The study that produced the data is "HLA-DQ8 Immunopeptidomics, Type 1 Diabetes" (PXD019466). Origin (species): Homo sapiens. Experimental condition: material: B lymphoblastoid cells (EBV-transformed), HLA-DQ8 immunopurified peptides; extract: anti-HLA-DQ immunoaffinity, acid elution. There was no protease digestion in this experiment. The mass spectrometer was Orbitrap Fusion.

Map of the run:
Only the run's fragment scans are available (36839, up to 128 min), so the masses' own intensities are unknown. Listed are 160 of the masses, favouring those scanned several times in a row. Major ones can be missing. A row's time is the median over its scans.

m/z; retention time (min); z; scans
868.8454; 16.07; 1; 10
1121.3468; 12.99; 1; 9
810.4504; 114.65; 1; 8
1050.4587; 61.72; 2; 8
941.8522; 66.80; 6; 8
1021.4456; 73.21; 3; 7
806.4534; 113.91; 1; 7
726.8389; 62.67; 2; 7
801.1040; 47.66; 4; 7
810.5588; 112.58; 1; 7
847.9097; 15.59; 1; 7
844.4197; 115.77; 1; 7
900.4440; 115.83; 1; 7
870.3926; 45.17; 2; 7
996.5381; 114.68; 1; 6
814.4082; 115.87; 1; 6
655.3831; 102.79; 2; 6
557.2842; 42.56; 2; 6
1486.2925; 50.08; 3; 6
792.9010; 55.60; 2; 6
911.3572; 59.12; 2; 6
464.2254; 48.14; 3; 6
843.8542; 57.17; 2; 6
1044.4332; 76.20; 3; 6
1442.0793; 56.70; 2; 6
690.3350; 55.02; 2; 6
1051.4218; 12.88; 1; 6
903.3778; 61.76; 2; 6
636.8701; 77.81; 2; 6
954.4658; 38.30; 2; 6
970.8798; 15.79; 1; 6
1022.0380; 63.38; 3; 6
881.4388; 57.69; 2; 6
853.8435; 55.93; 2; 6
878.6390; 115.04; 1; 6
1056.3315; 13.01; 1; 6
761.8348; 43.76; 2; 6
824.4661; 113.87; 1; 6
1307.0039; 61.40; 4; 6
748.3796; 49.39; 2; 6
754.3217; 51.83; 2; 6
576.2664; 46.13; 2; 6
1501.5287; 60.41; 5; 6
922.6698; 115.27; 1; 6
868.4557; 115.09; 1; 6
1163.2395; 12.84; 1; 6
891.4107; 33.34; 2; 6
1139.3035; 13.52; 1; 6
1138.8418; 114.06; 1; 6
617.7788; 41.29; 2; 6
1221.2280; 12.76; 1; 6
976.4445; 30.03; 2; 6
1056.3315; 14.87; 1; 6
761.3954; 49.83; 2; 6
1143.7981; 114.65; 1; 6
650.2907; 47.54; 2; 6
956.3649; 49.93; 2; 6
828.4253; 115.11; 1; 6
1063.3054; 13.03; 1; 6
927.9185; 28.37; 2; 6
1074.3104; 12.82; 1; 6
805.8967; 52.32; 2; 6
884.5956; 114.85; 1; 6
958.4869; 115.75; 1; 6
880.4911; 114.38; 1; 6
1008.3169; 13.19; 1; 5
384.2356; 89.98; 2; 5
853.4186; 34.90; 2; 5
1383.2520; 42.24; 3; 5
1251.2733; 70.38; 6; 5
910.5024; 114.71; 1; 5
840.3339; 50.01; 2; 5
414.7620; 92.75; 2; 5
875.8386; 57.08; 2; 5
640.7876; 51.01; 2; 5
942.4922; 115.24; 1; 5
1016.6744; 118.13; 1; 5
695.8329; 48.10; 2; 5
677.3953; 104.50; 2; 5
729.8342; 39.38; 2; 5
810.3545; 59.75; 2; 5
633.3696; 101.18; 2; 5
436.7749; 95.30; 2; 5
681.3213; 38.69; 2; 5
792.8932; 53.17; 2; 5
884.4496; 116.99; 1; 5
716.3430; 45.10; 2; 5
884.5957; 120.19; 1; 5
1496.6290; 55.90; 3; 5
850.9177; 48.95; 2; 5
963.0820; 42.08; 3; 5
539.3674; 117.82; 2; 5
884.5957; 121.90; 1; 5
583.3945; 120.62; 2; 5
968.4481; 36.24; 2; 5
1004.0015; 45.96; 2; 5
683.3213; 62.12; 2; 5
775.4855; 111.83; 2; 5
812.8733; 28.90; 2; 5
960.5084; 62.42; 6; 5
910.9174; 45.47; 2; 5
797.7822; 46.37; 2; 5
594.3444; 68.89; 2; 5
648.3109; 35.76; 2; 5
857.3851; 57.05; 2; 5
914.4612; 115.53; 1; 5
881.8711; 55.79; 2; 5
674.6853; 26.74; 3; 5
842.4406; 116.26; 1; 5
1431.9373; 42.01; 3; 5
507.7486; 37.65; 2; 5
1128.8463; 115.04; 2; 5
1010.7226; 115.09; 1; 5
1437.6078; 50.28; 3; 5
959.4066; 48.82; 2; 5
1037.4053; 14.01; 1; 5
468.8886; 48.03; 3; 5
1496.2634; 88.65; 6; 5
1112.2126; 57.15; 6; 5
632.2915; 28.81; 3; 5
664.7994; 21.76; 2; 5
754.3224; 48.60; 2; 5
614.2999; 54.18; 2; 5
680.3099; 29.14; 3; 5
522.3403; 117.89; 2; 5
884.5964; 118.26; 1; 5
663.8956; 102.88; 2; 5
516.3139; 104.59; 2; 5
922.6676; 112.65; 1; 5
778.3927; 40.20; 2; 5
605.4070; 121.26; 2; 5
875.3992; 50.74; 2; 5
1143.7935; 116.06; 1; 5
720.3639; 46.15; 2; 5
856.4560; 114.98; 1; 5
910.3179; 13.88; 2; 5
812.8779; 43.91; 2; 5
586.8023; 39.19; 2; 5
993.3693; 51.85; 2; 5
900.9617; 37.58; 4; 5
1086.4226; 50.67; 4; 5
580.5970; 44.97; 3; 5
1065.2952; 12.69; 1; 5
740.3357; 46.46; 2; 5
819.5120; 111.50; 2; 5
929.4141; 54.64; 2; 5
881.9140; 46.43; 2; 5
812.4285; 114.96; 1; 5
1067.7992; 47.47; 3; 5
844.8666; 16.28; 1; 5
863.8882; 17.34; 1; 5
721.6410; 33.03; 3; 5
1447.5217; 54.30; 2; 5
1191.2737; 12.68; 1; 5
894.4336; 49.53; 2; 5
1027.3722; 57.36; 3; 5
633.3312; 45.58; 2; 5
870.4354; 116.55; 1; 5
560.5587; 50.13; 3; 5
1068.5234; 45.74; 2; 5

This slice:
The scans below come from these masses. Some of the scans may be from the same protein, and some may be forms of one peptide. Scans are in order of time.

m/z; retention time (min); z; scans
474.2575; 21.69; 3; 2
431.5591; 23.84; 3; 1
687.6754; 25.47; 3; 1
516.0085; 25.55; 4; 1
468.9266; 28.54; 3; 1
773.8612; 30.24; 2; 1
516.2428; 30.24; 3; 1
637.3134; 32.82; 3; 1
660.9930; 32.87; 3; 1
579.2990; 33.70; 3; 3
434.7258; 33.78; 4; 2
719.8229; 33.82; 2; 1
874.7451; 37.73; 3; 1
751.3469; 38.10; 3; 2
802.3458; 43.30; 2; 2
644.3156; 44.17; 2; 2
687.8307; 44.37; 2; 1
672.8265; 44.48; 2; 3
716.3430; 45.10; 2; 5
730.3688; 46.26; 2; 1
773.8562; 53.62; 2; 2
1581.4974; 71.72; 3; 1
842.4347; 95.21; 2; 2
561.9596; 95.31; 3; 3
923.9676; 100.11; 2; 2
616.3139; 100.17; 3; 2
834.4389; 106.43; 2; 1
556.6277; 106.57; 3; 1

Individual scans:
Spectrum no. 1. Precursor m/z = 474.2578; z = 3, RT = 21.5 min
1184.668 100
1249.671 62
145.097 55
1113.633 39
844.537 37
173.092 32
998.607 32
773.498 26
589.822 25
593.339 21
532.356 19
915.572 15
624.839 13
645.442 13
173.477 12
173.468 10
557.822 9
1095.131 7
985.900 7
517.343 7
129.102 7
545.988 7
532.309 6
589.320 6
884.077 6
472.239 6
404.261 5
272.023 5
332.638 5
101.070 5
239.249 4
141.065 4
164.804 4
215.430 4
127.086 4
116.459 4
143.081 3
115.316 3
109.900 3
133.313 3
Sequences that fit:
  TAADM[Oxidation]AAQITKRK [almost certain]
From: HLA class I histocompatibility antigen, A alpha chain (HLA-A, P04439) (or a close relative)
Ions assigned: imm Q (101.070), y1-H2O (129.102), a2 (145.097), b2 (173.092), y4 (532.356), y10++ (589.320), y11++ (624.839), y5 (645.442), y6 (773.498), y7 (844.537), y8 (915.572), y9-CH4SO (998.607), y10-CH4SO (1113.633), y11-CH4SO (1184.668)

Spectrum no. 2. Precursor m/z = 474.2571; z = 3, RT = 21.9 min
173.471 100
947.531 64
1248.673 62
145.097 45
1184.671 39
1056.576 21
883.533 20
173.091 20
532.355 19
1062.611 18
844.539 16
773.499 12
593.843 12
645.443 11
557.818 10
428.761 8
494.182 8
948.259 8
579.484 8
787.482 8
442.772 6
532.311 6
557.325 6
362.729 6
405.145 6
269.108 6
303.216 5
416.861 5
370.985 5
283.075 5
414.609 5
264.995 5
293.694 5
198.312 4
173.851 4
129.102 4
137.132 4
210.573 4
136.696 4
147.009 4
The same precursor as scan 1 and at about the same time. The peaks in common include that scan's b2, y4, y5, y6 and y7.
Sequences that fit:
  TAADM[Oxidation]AAQITKRK [almost certain]
From: HLA class I histocompatibility antigen, A alpha chain (HLA-A, P04439) (or a close relative)
Ions assigned: y1-H2O (129.102), a2 (145.097), b2 (173.091), y2 (303.216), internal AADM[Oxidation] (405.145), y4 (532.355), y5 (645.443), y6 (773.499), y7 (844.539), y9 (1062.611), y11-CH4SO (1184.671), y11 (1248.673)

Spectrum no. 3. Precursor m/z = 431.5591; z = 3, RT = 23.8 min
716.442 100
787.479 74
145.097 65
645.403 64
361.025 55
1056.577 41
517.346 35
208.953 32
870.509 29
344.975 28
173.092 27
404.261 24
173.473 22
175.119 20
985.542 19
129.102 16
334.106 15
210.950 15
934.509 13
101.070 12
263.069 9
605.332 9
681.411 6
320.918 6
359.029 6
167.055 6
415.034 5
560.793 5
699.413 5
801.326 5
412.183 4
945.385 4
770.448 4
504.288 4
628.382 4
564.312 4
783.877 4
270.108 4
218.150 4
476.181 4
Relative to scan 2, this peptide measures about 128.09 Da lighter. Shared peaks include scan 2's b2. Shifted by that mass: scan 2's y2 to 175.119 (y1 here), y4 to 404.261 (y3 here), y5 to 517.346 (y4 here), y6 to 645.403 (y5 here), y7 to 716.442 (y6 here).
Sequences that fit:
  TAADM[Oxidation]AAQITKR [almost certain]
From: HLA class I histocompatibility antigen, A alpha chain (HLA-A, P04439) (or a close relative)
Ions assigned: imm Q (101.070), a2 (145.097), b2 (173.092), y1 (175.119), internal DM[Oxidation] (263.069), internal ADM[Oxidation] (334.106), y3 (404.261), y4 (517.346), y10++ (560.793), y5-NH3 (628.382), y5 (645.403), y6-NH3 (699.413), y6 (716.442), y7-NH3 (770.448), y7 (787.479), y8-CH4SO (870.509), y8 (934.509), y9-CH4SO (985.542), y10-CH4SO (1056.577)

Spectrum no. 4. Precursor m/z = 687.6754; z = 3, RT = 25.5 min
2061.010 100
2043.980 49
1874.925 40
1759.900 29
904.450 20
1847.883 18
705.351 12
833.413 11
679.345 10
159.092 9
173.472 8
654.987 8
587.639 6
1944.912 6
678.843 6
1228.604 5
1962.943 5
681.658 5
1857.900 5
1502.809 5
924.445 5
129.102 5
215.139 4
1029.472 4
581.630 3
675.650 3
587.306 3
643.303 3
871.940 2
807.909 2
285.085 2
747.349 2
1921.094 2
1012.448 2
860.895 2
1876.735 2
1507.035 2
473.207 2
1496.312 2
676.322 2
Sequences that fit:
  WDQETRNVKAQSQTDRV [highly likely]
From: HLA class I histocompatibility antigen, A alpha chain (HLA-A, P04439)
Ions assigned: imm W (159.092), y15+++ (587.306), b11++ (678.843), y6 (705.351), y14-NH3++ (807.909), y7 (833.413), y15-NH3++ (871.940), y8 (904.450), b8-NH3 (1012.448), b8 (1029.472), b10 (1228.604), y13 (1502.809), y15 (1759.900), y16-NH3 (1857.900), y16 (1874.925), precursor (2061.010)

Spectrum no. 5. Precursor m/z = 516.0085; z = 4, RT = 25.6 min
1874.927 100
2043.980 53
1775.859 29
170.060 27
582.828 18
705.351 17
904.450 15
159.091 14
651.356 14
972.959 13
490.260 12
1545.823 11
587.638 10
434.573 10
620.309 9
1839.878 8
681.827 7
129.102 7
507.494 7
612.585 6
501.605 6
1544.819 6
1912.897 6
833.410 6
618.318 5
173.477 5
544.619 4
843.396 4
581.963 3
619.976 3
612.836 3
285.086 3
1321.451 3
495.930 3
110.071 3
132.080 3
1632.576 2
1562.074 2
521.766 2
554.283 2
Same neutral mass as scan 4, at another charge and at about the same time. Recurring here: scan 4's y6, y7, y8 and y16.
Sequences that fit:
  WDQETRNVKAQSQTDRV [almost certain]
From: HLA class I histocompatibility antigen, A alpha chain (HLA-A, P04439)
Ions assigned: imm W (159.091), y4 (490.260), y13+++ (501.605), y14+++ (544.619), y5 (618.318), y6 (705.351), y7 (833.410), y8 (904.450), y16 (1874.927)

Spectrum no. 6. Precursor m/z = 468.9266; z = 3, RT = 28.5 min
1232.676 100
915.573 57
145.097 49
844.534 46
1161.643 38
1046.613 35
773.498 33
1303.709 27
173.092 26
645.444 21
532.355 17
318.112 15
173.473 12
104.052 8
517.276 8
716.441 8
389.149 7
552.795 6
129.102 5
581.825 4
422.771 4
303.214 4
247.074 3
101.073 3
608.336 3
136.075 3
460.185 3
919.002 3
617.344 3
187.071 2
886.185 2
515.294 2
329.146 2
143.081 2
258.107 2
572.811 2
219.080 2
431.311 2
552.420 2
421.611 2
Relative to scan 2, the neutral mass is about 15.99 Da lighter. The peaks in common include that scan's b2, y2, y4, y5, y6 and y7. Moved by the same mass: that scan's y9 to 1046.613, y11 to 1232.676.
Sequences that fit:
  TAADMAAQITKRK [almost certain]
From: HLA class I histocompatibility antigen, A alpha chain (HLA-A, P04439) (or a close relative)
Ions assigned: imm M (104.052), y1-H2O (129.102), internal AA (143.081), a2 (145.097), b2 (173.092), internal AD (187.071), internal DM-CO (219.080), internal DM (247.074), internal AAD (258.107), y2 (303.214), internal ADM (318.112), internal AADM (389.149), y7++ (422.771), y3 (431.311), y9-NH3++ (515.294), y4 (532.355), y10-NH3++ (572.811), y5 (645.444), y6 (773.498), y7 (844.534), y8 (915.573), y9 (1046.613), y10 (1161.643), y11 (1232.676), y12 (1303.709)

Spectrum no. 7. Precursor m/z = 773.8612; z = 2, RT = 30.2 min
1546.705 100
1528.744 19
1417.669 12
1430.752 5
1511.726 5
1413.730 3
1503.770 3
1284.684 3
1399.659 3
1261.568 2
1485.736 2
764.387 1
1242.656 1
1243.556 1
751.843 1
Sequences that fit:
  ERGYSFTTTAERE [highly likely]
From: Actin, cytoplasmic 1 (ACTB, P60709) (or a close relative)
Ions assigned: b11 (1243.556), y11 (1261.568), b12 (1399.659), y12 (1417.669), precursor (1546.705)

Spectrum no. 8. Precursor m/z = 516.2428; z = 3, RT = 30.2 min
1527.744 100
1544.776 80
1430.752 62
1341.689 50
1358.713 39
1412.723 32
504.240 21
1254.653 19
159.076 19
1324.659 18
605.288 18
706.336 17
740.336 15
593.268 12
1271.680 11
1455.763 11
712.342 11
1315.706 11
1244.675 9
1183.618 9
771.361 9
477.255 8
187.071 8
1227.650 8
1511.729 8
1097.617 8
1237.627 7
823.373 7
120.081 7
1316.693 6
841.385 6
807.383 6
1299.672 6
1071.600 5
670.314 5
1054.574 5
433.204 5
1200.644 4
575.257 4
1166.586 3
Sequences that fit:
  ERGYSFTTTAERE [almost certain]
From: Actin, cytoplasmic 1 (ACTB, P60709) (or a close relative)
Ions assigned: imm F (120.081), y3 (433.204), y4 (504.240), b5-H2O (575.257), b5 (593.268), y5 (605.288), y6 (706.336), a6 (712.342), b6 (740.336), y7 (807.383), b7-H2O (823.373), b7 (841.385)

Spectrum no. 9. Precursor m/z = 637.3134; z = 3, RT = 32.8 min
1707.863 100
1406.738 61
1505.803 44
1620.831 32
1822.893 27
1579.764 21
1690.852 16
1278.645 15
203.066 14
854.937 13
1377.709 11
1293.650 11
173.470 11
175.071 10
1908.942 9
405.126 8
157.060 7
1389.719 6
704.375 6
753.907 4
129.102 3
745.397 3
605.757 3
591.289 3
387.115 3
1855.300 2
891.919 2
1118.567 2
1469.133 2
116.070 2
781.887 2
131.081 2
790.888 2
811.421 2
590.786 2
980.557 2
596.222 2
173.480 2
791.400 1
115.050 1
Sequences that fit:
  SDSDVLIRDNYERAEK [highly likely]
From: Transmembrane protein 104 (TMEM104, Q8NE00)
Ions assigned: y1-H2O (129.102), a2 (175.071), b2 (203.066), b4-H2O (387.115), b4 (405.126), y9++ (590.786), y10 (1293.650), y11-NH3 (1389.719), y11 (1406.738), y12 (1505.803), y13 (1620.831), y14-NH3 (1690.852), y14 (1707.863), y15 (1822.893)

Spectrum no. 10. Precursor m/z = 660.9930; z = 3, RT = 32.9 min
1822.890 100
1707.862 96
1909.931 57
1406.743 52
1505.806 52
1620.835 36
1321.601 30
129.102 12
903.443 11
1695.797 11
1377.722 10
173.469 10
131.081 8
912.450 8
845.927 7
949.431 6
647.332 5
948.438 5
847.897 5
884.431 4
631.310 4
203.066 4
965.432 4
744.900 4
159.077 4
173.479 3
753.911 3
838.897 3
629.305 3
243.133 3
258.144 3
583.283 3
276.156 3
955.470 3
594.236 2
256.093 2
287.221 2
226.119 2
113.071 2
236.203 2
Relative to scan 9, this peptide measures about 71.04 Da heavier. Shared peaks include scan 9's y11, y12, y13, y14 and y15.
Sequences that fit:
  ASDSDVLIRDNYERAEK [almost certain]
From: Transmembrane protein 104 (TMEM104, Q8NE00)
Ions assigned: y1-H2O (129.102), a2 (131.081), b2 (159.077), internal SD (203.066), b3-H2O (256.093), y2-H2O (258.144), y2 (276.156), y10++ (647.332), y12-NH3++ (744.900), y14-NH3++ (845.927), y15-NH3++ (903.443), y16++ (955.470), y11 (1406.743), y12 (1505.806), y13 (1620.835), y14 (1707.862), y15 (1822.890), y16 (1909.931)

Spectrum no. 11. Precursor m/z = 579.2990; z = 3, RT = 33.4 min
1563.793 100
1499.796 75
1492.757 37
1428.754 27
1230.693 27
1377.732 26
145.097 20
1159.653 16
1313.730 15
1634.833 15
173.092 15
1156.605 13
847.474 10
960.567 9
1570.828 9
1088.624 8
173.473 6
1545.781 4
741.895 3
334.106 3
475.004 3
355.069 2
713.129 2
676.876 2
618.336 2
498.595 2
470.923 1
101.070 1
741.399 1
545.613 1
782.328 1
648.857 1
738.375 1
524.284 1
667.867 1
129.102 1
Relative to scan 1, this peptide measures about 315.12 Da heavier. Recurring here: scan 1's b2. Shifted by that mass: scan 1's y4 to 847.474 (y6 here), y5 to 960.567 (y7 here), y6 to 1088.624 (y8 here), y7 to 1159.653 (y9 here), y8 to 1230.693 (y10 here).
Sequences that fit:
  TAADM[Oxidation]AAQITKRKWE [almost certain]
From: HLA class I histocompatibility antigen, A alpha chain (HLA-A, P04439) (or a close relative)
Ions assigned: imm Q (101.070), a2 (145.097), b2 (173.092), internal ADM[Oxidation] (334.106), y14+++ (545.613), y4 (618.336), y12-NH3++ (738.375), y6 (847.474), y7 (960.567), y8 (1088.624), y9 (1159.653), y10 (1230.693), y11-CH4SO (1313.730), y11 (1377.732), y12-CH4SO (1428.754), y12 (1492.757), y13-CH4SO (1499.796), y13-H2O (1545.781), y13 (1563.793), b14-H2O (1570.828), y14 (1634.833)

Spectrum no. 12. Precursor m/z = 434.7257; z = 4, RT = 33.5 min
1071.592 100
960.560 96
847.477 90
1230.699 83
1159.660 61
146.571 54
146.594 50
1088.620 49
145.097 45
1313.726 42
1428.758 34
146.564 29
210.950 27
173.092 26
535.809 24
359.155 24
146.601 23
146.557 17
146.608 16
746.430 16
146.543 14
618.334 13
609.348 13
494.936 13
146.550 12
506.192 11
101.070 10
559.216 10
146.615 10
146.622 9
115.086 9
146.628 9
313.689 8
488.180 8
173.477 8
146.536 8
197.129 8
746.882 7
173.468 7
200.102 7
Same neutral mass as scan 11, at another charge and at about the same time. The peaks in common include scan 11's b2, y4, y6, y7, y8, y9 and y10.
Sequences that fit:
  TAADM[Oxidation]AAQITKRKWE [almost certain]
From: HLA class I histocompatibility antigen, A alpha chain (HLA-A, P04439) (or a close relative)
Ions assigned: imm Q (101.070), a2 (145.097), b2 (173.092), internal AQ (200.102), b4 (359.155), b5-H2O (488.180), b5 (506.192), y8-H2O++ (535.809), b6-H2O (559.216), y4 (618.334), y5 (746.430), y12++ (746.882), y6 (847.477), y7 (960.560), y8-NH3 (1071.592), y8 (1088.620), y9 (1159.660), y10 (1230.699), y11-CH4SO (1313.726), y12-CH4SO (1428.758)

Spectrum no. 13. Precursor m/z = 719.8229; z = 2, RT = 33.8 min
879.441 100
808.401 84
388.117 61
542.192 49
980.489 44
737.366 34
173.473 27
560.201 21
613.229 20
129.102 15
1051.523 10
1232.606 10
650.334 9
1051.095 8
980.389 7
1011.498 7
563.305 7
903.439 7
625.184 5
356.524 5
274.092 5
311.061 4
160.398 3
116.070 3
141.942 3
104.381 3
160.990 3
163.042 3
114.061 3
Sequences that fit:
  [Gln->pyro-Glu]-QEM[Oxidation]ATAASSSSLEK [almost certain]
From: Actin, cytoplasmic 1 (ACTB, P60709) (or a close relative)
Ions assigned: y1-H2O (129.102), b3 (388.117), b5-H2O (542.192), b5 (560.201), y5 (563.305), b6-H2O (613.229), y6 (650.334), y7 (737.366), y8 (808.401), y9 (879.441), y10 (980.489), y11 (1051.523)

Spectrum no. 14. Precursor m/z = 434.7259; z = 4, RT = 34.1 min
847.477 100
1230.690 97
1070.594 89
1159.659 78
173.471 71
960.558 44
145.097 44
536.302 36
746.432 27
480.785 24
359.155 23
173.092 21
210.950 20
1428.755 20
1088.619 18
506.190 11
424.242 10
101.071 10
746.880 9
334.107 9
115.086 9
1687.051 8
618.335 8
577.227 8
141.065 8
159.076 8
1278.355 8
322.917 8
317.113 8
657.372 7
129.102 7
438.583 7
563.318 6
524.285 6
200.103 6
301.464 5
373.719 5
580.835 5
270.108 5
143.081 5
Same neutral mass as scan 11, at another charge. The peaks in common include scan 11's b2, y4, y6, y7, y8, y9 and y10.
Sequences that fit:
  TAADM[Oxidation]AAQITKRKWE [almost certain]
From: HLA class I histocompatibility antigen, A alpha chain (HLA-A, P04439) (or a close relative)
Ions assigned: imm Q (101.071), internal AA-CO (115.086), internal AA (143.081), a2 (145.097), b2 (173.092), internal AQ (200.103), internal ADM[Oxidation] (334.107), b4 (359.155), y5++ (373.719), y6++ (424.242), y7++ (480.785), b5 (506.190), y8-NH3++ (536.302), b6 (577.227), y4 (618.335), y5 (746.432), y12++ (746.880), y6 (847.477), y7 (960.558), y8 (1088.619), y9 (1159.659), y10 (1230.690), y12-CH4SO (1428.755)

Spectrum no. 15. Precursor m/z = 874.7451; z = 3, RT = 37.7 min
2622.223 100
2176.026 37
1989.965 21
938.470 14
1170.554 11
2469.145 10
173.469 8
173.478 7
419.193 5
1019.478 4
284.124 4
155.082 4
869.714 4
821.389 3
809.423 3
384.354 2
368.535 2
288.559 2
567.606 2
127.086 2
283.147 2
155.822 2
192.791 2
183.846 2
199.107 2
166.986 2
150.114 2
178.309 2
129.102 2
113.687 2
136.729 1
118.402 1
Sequences that fit:
  GPEYWDQETRNVKAQSQTDRVD [highly likely]
From: HLA class I histocompatibility antigen, A alpha chain (HLA-A, P04439)
Ions assigned: a2 (127.086), b2 (155.082), b3 (284.124), y14++ (809.423), y9 (1019.478), y17 (1989.965), y18 (2176.026), precursor (2622.223)

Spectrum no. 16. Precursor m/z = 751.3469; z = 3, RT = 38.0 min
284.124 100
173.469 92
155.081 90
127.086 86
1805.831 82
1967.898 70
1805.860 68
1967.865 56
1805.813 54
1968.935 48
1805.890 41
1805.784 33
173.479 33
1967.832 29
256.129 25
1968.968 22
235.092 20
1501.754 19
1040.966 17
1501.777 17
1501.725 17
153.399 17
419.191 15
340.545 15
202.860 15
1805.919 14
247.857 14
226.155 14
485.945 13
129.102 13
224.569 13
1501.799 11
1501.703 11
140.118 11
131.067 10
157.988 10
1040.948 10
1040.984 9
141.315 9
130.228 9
Compared with scan 15, this peptide measures about 370.19 Da lighter. The peaks in common include scan 15's b2 and b3. Shifted by that mass: scan 15's y18 to 1805.831 (y15 here).
Sequences that fit:
  GPEYWDQETRNVKAQSQTD [about even]
From: HLA class I histocompatibility antigen, A alpha chain (HLA-A, P04439), if the peptide is right
Ions assigned: a2 (127.086), b2 (155.081), y2 (235.092), a3 (256.129), b3 (284.124), y17-NH3++ (1040.966), y15 (1805.831)

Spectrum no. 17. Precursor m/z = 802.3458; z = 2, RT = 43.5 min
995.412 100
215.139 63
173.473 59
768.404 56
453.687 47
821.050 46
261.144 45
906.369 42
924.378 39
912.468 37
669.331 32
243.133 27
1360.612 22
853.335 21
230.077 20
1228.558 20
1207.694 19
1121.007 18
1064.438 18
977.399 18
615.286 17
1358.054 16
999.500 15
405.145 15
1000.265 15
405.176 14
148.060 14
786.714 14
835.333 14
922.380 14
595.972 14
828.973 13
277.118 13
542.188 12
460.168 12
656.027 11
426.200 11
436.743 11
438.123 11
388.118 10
Sequences that fit:
  FEQEM[Oxidation]ATAASSSSLE [almost certain]
From: Actin, cytoplasmic 1 (ACTB, P60709) (or a close relative)
Ions assigned: y1 (148.060), y2-H2O (243.133), y2 (261.144), b2 (277.118), internal QEM[Oxidation] (405.145), b3 (405.176), b7-H2O (835.333), b7 (853.335), b8-H2O (906.369), b8 (924.378), b9-H2O (977.399), b9 (995.412), b10-H2O (1064.438)

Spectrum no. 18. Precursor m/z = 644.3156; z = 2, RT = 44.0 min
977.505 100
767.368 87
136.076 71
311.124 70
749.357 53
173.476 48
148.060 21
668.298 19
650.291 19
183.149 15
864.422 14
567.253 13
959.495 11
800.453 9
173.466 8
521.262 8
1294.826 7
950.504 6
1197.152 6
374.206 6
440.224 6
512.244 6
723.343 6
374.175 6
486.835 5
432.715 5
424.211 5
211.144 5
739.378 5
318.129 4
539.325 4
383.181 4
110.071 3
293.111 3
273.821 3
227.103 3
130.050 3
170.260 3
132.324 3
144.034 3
Sequences that fit:
  GDGVTHTVPIYE [almost certain]
From: Actin, cytoplasmic 1 (ACTB, P60709) (or a close relative)
Ions assigned: imm H (110.071), y1-H2O (130.050), imm Y (136.076), y1 (148.060), internal PI-CO (183.149), internal PI (211.144), y2-H2O (293.111), y2 (311.124), internal PIY (374.206), y3 (424.211), b9++ (432.715), y4 (521.262), b6 (567.253), b7-H2O (650.291), b7 (668.298), a8 (739.378), b8-H2O (749.357), b8 (767.368), b9 (864.422), b10 (977.505)

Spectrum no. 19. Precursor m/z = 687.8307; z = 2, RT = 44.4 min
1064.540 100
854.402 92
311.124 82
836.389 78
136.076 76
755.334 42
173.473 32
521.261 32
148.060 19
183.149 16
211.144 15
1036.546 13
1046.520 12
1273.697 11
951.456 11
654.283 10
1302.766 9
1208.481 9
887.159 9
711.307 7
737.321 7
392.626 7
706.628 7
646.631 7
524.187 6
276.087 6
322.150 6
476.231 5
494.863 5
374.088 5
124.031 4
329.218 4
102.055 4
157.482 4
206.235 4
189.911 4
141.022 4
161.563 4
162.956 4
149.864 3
Relative to scan 18, the neutral mass is about 87.03 Da heavier. The peaks in common include that scan's y1, y2 and y4. Shifted by that mass, divided by the ion's charge: scan 18's b6 to 654.283 (b7 here), b7 to 755.334 (b8 here), b8 to 854.402 (b9 here), b9 to 951.456 (b10 here), b9++ to 476.231 (b10++ here).
Sequences that fit:
  SGDGVTHTVPIYE [almost certain]
From: Actin, cytoplasmic 1 (ACTB, P60709) (or a close relative)
Ions assigned: imm E (102.055), imm Y (136.076), y1 (148.060), internal PI-CO (183.149), internal PI (211.144), y2 (311.124), b10++ (476.231), y4 (521.261), b7 (654.283), b8-H2O (737.321), b8 (755.334), b9-H2O (836.389), b9 (854.402), b10 (951.456), a11 (1036.546), b11-H2O (1046.520), b11 (1064.540)

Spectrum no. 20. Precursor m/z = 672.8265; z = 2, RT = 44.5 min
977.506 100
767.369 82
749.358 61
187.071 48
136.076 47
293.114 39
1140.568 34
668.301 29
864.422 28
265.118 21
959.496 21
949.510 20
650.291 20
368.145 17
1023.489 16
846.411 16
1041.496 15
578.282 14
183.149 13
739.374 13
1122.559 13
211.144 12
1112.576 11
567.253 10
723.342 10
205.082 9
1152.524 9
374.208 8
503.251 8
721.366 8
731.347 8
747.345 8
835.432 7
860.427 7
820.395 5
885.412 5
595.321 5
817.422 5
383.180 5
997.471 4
Relative to scan 18, this peptide measures about 57.02 Da heavier. Shared peaks include scan 18's b6, b7, b8, b9 and b10. Moved by the same mass: scan 18's y1 to 205.082 (y2 here), y2 to 368.145 (y3 here), y4 to 578.282 (y5 here).
Sequences that fit:
  GDGVTHTVPIYEG [almost certain]
From: Actin, cytoplasmic 1 (ACTB, P60709) (or a close relative)
Ions assigned: imm Y (136.076), internal PI-CO (183.149), y2-H2O (187.071), y2 (205.082), internal PI (211.144), internal YE-CO (265.118), internal YE (293.114), y3 (368.145), internal PIY (374.208), internal PIYE (503.251), b6 (567.253), y5 (578.282), b7-H2O (650.291), b7 (668.301), a8 (739.374), b8-H2O (749.358), b8 (767.369), b9-H2O (846.411), b9 (864.422), a10 (949.510), b10-H2O (959.496), b10 (977.506), a11 (1112.576), b11-H2O (1122.559), b11 (1140.568)

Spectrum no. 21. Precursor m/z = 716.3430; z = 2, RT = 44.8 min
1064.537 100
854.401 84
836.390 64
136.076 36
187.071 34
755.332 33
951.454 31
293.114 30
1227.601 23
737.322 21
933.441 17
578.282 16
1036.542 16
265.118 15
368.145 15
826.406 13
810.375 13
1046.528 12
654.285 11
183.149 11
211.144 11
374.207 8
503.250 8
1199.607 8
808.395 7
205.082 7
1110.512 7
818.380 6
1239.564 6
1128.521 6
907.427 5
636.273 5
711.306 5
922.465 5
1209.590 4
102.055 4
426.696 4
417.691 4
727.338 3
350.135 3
Against scan 19, the neutral mass is about 57.02 Da heavier. The peaks in common include that scan's b7, b8, b9, b10 and b11. Moved by the same mass: that scan's y1 to 205.082 (y2 here), y2 to 368.145 (y3 here), y4 to 578.282 (y5 here).
Sequences that fit:
  SGDGVTHTVPIYEG [highly likely]
From: Actin, cytoplasmic 1 (ACTB, P60709) (or a close relative)
Ions assigned: imm E (102.055), imm Y (136.076), internal PI-CO (183.149), y2-H2O (187.071), y2 (205.082), internal PI (211.144), internal YE-CO (265.118), internal YE (293.114), y3-H2O (350.135), y3 (368.145), internal PIY (374.207), internal PIYE (503.250), y5 (578.282), b7-H2O (636.273), b7 (654.285), a8 (727.338), b8-H2O (737.322), b8 (755.332), a9 (826.406), b9-H2O (836.390), b9 (854.401), b10-H2O (933.441), b10 (951.454), a11 (1036.542), b11-H2O (1046.528), b11 (1064.537), a12 (1199.607), b12-H2O (1209.590), b12 (1227.601)

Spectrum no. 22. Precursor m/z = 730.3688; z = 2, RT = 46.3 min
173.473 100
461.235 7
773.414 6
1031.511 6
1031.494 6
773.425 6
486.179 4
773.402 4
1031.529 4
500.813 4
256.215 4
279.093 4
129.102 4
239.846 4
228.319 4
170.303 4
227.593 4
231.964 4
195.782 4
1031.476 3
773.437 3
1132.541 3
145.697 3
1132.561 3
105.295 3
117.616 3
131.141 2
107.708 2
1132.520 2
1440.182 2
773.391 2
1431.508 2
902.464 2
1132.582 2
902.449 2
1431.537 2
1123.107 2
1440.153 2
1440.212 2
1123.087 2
Sequences that fit:
  VDLTEEGALAGQEK [highly likely]
From: Ras-related protein Rab-20 (RAB20, Q9NX57)
Ions assigned: y1-H2O (129.102), y4 (461.235), y8 (773.414), y9 (902.464), y10 (1031.494), y11 (1132.541)

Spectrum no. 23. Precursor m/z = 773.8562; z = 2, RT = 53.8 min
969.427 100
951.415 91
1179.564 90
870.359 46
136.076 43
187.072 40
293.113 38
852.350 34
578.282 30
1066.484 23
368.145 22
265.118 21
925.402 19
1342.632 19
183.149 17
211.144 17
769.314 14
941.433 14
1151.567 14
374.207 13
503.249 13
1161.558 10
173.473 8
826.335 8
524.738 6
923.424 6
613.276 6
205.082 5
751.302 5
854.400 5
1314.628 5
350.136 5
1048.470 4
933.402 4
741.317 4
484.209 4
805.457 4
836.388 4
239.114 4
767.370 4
Relative to scan 21, the neutral mass is about 115.03 Da heavier. Shared peaks include scan 21's y2, y3 and y5. Shifted by that mass: that scan's b7 to 769.314 (b8 here), b8 to 870.359 (b9 here), b9 to 969.427 (b10 here), b10 to 1066.484 (b11 here), b11 to 1179.564 (b12 here).
Sequences that fit:
  DSGDGVTHTVPIYEG [highly likely]
From: Actin, cytoplasmic 1 (ACTB, P60709) (or a close relative)
Ions assigned: imm Y (136.076), internal PI-CO (183.149), y2-H2O (187.072), y2 (205.082), internal PI (211.144), internal TH (239.114), internal YE-CO (265.118), internal YE (293.113), y3-H2O (350.136), y3 (368.145), internal PIY (374.207), internal PIYE (503.249), b11-H2O++ (524.738), y5 (578.282), a8 (741.317), b8-H2O (751.302), b8 (769.314), b9-H2O (852.350), b9 (870.359), a10 (941.433), b10-H2O (951.415), b10 (969.427), b11-H2O (1048.470), b11 (1066.484), a12 (1151.567), b12-H2O (1161.558), b12 (1179.564), a13 (1314.628), b13 (1342.632)

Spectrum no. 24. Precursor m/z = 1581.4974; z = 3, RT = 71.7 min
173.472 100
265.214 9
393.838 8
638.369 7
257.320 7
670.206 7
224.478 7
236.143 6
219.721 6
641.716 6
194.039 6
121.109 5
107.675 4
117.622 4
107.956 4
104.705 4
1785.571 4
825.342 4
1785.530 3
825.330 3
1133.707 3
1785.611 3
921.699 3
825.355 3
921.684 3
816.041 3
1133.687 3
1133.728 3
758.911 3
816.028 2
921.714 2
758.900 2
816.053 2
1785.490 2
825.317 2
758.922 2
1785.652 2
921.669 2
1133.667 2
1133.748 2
Sequences that fit: no confident match

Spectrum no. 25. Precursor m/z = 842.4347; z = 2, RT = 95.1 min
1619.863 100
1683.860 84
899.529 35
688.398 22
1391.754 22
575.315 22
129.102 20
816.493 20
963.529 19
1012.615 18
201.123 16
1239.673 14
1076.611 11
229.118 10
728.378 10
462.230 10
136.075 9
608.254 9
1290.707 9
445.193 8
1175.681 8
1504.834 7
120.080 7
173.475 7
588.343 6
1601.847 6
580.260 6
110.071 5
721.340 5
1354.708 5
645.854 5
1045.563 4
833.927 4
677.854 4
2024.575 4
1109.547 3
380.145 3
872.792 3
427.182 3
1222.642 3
Sequences that fit:
  DLTDYLM[Oxidation]KILTERG [almost certain]
From: Actin, cytoplasmic 1 (ACTB, P60709) (or a close relative)
Ions assigned: imm Y (136.075), a2 (201.123), b2 (229.118), internal TDY (380.145), b4-H2O (427.182), b4 (445.193), y4 (462.230), y5 (575.315), a5 (580.260), b5 (608.254), y11-CH4SO++ (645.854), y11++ (677.854), y6 (688.398), b6 (721.340), y12++ (728.378), y7 (816.493), precursor-NH3++ (833.927), y8-CH4SO (899.529), y8 (963.529), y9-CH4SO (1012.615), y9 (1076.611), b9 (1109.547), y10-CH4SO (1175.681), b10 (1222.642), y10 (1239.673), y11-CH4SO (1290.707), y11 (1354.708), y12-CH4SO (1391.754), y13-CH4SO (1504.834), precursor (1683.860)

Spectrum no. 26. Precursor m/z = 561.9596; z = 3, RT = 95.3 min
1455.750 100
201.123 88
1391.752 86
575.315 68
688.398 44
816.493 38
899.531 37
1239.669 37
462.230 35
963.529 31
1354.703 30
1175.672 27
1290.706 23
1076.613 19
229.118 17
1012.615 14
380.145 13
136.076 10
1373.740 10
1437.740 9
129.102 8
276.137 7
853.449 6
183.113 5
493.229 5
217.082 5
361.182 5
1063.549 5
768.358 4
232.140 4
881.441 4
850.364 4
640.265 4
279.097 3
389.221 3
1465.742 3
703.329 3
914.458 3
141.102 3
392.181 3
The same neutral mass as scan 25, in a different charge state and at about the same time. The peaks in common include scan 25's y4, y5, y6, y7, y8, y9, y10 and y11.
Sequences that fit:
  DLTDYLM[Oxidation]KILTERG [almost certain]
From: Actin, cytoplasmic 1 (ACTB, P60709) (or a close relative)
Ions assigned: imm Y (136.076), a2 (201.123), internal TD (217.082), b2 (229.118), y2 (232.140), internal M[Oxidation]K (276.137), internal DY (279.097), y3 (361.182), internal TDY (380.145), internal LM[Oxidation]K (389.221), internal DYL (392.181), y4 (462.230), internal LTDY (493.229), y5 (575.315), y6 (688.398), b6-H2O (703.329), y7 (816.493), b7-H2O (850.364), y8-CH4SO (899.531), y8 (963.529), y9-CH4SO (1012.615), y9 (1076.613), y10-CH4SO (1175.672), y10 (1239.669), y11-CH4SO (1290.706), y11 (1354.703), y12-CH4SO (1391.752), y12-H2O (1437.740), y12 (1455.750)

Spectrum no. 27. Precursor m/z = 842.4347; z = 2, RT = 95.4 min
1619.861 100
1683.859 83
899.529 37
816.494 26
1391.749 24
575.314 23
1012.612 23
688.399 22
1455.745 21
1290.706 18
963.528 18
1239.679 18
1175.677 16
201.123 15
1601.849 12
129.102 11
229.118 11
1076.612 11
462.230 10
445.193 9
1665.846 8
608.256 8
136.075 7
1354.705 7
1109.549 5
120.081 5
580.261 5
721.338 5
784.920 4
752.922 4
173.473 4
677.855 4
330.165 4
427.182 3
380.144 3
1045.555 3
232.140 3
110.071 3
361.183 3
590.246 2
Same precursor as scan 25 and at about the same time. Recurring here: that scan's y5, y6, y7, y8, y9, y10, y11 and y11++.
Sequences that fit:
  DLTDYLM[Oxidation]KILTERG [almost certain]
From: Actin, cytoplasmic 1 (ACTB, P60709) (or a close relative)
Ions assigned: imm Y (136.075), a2 (201.123), b2 (229.118), y2 (232.140), b3 (330.165), y3 (361.183), internal TDY (380.144), b4-H2O (427.182), b4 (445.193), y4 (462.230), y5 (575.314), a5 (580.261), b5-H2O (590.246), b5 (608.256), y11++ (677.855), y6 (688.399), b6 (721.338), y13-CH4SO++ (752.922), y13++ (784.920), y7 (816.494), y8-CH4SO (899.529), y8 (963.528), y9-CH4SO (1012.612), b9-CH4SO (1045.555), y9 (1076.612), b9 (1109.549), y10-CH4SO (1175.677), y10 (1239.679), y11-CH4SO (1290.706), y11 (1354.705), y12-CH4SO (1391.749), y12 (1455.745), precursor (1683.859)

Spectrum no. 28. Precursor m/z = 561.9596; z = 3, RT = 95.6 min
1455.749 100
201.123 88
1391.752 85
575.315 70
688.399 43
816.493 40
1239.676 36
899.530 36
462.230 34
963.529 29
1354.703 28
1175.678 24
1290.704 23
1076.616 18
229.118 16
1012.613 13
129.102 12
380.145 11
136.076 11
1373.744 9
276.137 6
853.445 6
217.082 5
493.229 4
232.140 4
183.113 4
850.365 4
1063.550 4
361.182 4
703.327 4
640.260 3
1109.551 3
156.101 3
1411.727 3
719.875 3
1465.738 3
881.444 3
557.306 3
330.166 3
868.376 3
Same precursor as scan 26 and at about the same time. Shared peaks include scan 26's y5, y6, y7, y8, y9, y10, y11 and y12.
Sequences that fit:
  DLTDYLM[Oxidation]KILTERG [almost certain]
From: Actin, cytoplasmic 1 (ACTB, P60709) (or a close relative)
Ions assigned: imm Y (136.076), a2 (201.123), internal TD (217.082), b2 (229.118), y2 (232.140), internal M[Oxidation]K (276.137), b3 (330.166), y3 (361.182), internal TDY (380.145), y4 (462.230), internal LTDY (493.229), y5-H2O (557.306), y5 (575.315), y6 (688.399), b6-H2O (703.327), y7 (816.493), b7-H2O (850.365), b7 (868.376), y8-CH4SO (899.530), y8 (963.529), y9-CH4SO (1012.613), y9 (1076.616), b9 (1109.551), y10-CH4SO (1175.678), y10 (1239.676), y11-CH4SO (1290.704), y11 (1354.703), y12-CH4SO (1391.752), y12 (1455.749)

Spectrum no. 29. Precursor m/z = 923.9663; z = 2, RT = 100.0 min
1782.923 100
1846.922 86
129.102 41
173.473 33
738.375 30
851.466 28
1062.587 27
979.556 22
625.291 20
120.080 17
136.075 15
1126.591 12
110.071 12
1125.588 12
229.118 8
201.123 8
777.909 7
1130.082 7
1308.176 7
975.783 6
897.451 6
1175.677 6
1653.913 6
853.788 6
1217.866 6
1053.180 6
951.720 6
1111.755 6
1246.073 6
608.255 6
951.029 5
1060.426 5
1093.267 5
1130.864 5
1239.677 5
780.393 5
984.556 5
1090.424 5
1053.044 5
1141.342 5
Relative to scan 26, this peptide measures about 163.06 Da heavier. Recurring here: scan 26's b2. Moved by the same mass: scan 26's y4 to 625.291 (y5 here), y5 to 738.375 (y6 here), y6 to 851.466 (y7 here), y7 to 979.556 (y8 here), y8 to 1126.591 (y9 here).
Sequences that fit:
  DLTDYLM[Oxidation]KILTERGY [almost certain]
From: Actin, cytoplasmic 1 (ACTB, P60709) (or a close relative)
Ions assigned: imm Y (136.075), a2 (201.123), b2 (229.118), b5 (608.255), y5 (625.291), y6 (738.375), y7 (851.466), y8 (979.556), y9-CH4SO (1062.587), y9 (1126.591), y10-CH4SO (1175.677), y10 (1239.677), precursor (1846.922)

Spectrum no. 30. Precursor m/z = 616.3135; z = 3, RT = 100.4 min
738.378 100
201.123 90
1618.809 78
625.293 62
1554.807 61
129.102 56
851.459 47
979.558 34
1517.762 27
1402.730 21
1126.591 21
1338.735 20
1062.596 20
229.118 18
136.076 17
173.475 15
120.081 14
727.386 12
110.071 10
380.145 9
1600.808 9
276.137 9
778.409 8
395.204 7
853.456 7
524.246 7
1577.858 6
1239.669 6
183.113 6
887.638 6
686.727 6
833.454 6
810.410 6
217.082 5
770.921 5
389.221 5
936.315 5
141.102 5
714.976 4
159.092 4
The same neutral mass as scan 29, in a different charge state and at about the same time. The peaks in common include that scan's b2, y5, y6, y7, y8, y9 and y10.
Sequences that fit:
  DLTDYLM[Oxidation]KILTERGY [almost certain]
From: Actin, cytoplasmic 1 (ACTB, P60709) (or a close relative)
Ions assigned: imm Y (136.076), a2 (201.123), internal TD (217.082), b2 (229.118), internal M[Oxidation]K (276.137), internal TDY (380.145), internal LM[Oxidation]K (389.221), y3 (395.204), y4 (524.246), y5 (625.293), y6 (738.378), y7-H2O (833.454), y7 (851.459), y8 (979.558), y9-CH4SO (1062.596), y9 (1126.591), y10 (1239.669), y11-CH4SO (1338.735), y11 (1402.730), y12 (1517.762), y13-CH4SO (1554.807), y13-H2O (1600.808), y13 (1618.809)

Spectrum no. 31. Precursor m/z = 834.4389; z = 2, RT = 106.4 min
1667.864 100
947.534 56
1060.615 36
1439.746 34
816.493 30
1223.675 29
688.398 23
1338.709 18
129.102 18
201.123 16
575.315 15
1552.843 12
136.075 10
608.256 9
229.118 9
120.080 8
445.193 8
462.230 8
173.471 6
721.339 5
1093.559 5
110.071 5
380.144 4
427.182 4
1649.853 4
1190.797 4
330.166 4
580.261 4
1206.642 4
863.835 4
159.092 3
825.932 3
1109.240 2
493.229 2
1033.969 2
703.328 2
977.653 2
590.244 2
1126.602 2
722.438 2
Compared with scan 25, this peptide measures about 15.99 Da lighter. Shared peaks include that scan's b2, b4, b5, b6, y4, y5, y6 and y7. Moved by the same mass: scan 25's b9 to 1093.559, b10 to 1206.642, y8 to 947.534, y9 to 1060.615, y10 to 1223.675.
Sequences that fit:
  DLTDYLMKILTERG [almost certain]
From: Actin, cytoplasmic 1 (ACTB, P60709) (or a close relative)
Ions assigned: imm Y (136.075), a2 (201.123), b2 (229.118), b3 (330.166), internal TDY (380.144), b4-H2O (427.182), b4 (445.193), y4 (462.230), internal LTDY (493.229), y5 (575.315), a5 (580.261), b5-H2O (590.244), b5 (608.256), y6 (688.398), b6-H2O (703.328), b6 (721.339), y7 (816.493), y8 (947.534), y9 (1060.615), b9 (1093.559), b10 (1206.642), y10 (1223.675), y11 (1338.709), y12 (1439.746), y13 (1552.843), precursor (1667.864)

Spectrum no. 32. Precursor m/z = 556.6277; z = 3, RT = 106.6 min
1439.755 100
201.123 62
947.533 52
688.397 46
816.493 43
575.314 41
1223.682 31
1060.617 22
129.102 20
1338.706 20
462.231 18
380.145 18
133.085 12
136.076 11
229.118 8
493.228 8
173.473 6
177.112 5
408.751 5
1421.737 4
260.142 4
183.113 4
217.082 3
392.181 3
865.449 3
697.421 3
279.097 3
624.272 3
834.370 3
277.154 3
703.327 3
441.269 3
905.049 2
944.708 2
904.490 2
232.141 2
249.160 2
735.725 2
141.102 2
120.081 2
Same neutral mass as scan 31, at another charge and at about the same time. Recurring here: that scan's y5, y6, y7, y8, y9, y10, y11 and y12.
Sequences that fit:
  DLTDYLMKILTERG [almost certain]
From: Actin, cytoplasmic 1 (ACTB, P60709) (or a close relative)
Ions assigned: imm Y (136.076), a2 (201.123), internal TD (217.082), b2 (229.118), y2 (232.141), internal YL-CO (249.160), internal MK (260.142), internal YL (277.154), internal DY (279.097), internal TDY (380.145), internal DYL (392.181), y7++ (408.751), y4 (462.231), internal LTDY (493.228), y5 (575.314), y6 (688.397), b6-H2O (703.327), y7 (816.493), b7-H2O (834.370), y8 (947.533), y9 (1060.617), y10 (1223.682), y11 (1338.706), y12-H2O (1421.737), y12 (1439.755)

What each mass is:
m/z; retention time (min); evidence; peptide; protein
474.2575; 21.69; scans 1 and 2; TAADM[Oxidation]AAQITKRK; HLA-A (or a close relative)
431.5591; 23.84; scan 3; TAADM[Oxidation]AAQITKR; HLA-A (or a close relative)
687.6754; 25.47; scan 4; WDQETRNVKAQSQTDRV; HLA-A
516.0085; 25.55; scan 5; WDQETRNVKAQSQTDRV; HLA-A
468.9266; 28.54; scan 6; TAADMAAQITKRK; HLA-A (or a close relative)
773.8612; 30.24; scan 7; ERGYSFTTTAERE; ACTB (or a close relative)
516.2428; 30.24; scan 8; ERGYSFTTTAERE; ACTB (or a close relative)
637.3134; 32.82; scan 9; SDSDVLIRDNYERAEK; TMEM104
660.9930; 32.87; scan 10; ASDSDVLIRDNYERAEK; TMEM104
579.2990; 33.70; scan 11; TAADM[Oxidation]AAQITKRKWE; HLA-A (or a close relative)
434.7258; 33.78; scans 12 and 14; TAADM[Oxidation]AAQITKRKWE; HLA-A (or a close relative)
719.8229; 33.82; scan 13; [Gln->pyro-Glu]-QEM[Oxidation]ATAASSSSLEK; ACTB (or a close relative)
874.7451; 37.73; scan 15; GPEYWDQETRNVKAQSQTDRVD; HLA-A
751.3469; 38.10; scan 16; GPEYWDQETRNVKAQSQTD (uncertain); HLA-A, if the peptide is right
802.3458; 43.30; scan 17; FEQEM[Oxidation]ATAASSSSLE; ACTB (or a close relative)
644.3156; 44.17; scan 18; GDGVTHTVPIYE; ACTB (or a close relative)
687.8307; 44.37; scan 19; SGDGVTHTVPIYE; ACTB (or a close relative)
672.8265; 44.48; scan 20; GDGVTHTVPIYEG; ACTB (or a close relative)
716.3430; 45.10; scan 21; SGDGVTHTVPIYEG; ACTB (or a close relative)
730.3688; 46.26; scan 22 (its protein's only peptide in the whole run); VDLTEEGALAGQEK; RAB20 (rests on one peptide)
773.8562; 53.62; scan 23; DSGDGVTHTVPIYEG; ACTB (or a close relative)
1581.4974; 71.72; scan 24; unlabelled; -
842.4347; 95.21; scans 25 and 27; DLTDYLM[Oxidation]KILTERG; ACTB (or a close relative)
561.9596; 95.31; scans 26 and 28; DLTDYLM[Oxidation]KILTERG; ACTB (or a close relative)
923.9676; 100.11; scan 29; DLTDYLM[Oxidation]KILTERGY; ACTB (or a close relative)
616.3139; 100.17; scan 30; DLTDYLM[Oxidation]KILTERGY; ACTB (or a close relative)
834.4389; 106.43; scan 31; DLTDYLMKILTERG; ACTB (or a close relative)
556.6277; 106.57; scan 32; DLTDYLMKILTERG; ACTB (or a close relative)

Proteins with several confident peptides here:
- Scans 1, 2, 3, 4, 5, 6, 11, 12, 14 and 15: 5 peptides of HLA class I histocompatibility antigen, A alpha chain (HLA-A, P04439). These scans cover residues 80-101 and 158-172 of its 365 residues. 3 of the peptides could also come from a close relative. Scan 16 may belong here too.
- Scans 7, 8, 13, 17, 18, 19, 20, 21, 23, 25, 26, 27, 28, 29, 30, 31 and 32: 10 peptides of Actin, cytoplasmic 1 (ACTB, P60709). These scans cover residues 154-168, 184-207 and 223-238 of its 375 residues. Each could also come from a close relative.
- Scans 9 and 10: 2 peptides of Transmembrane protein 104 (TMEM104, Q8NE00). These scans cover residues 93-109 of its 496 residues.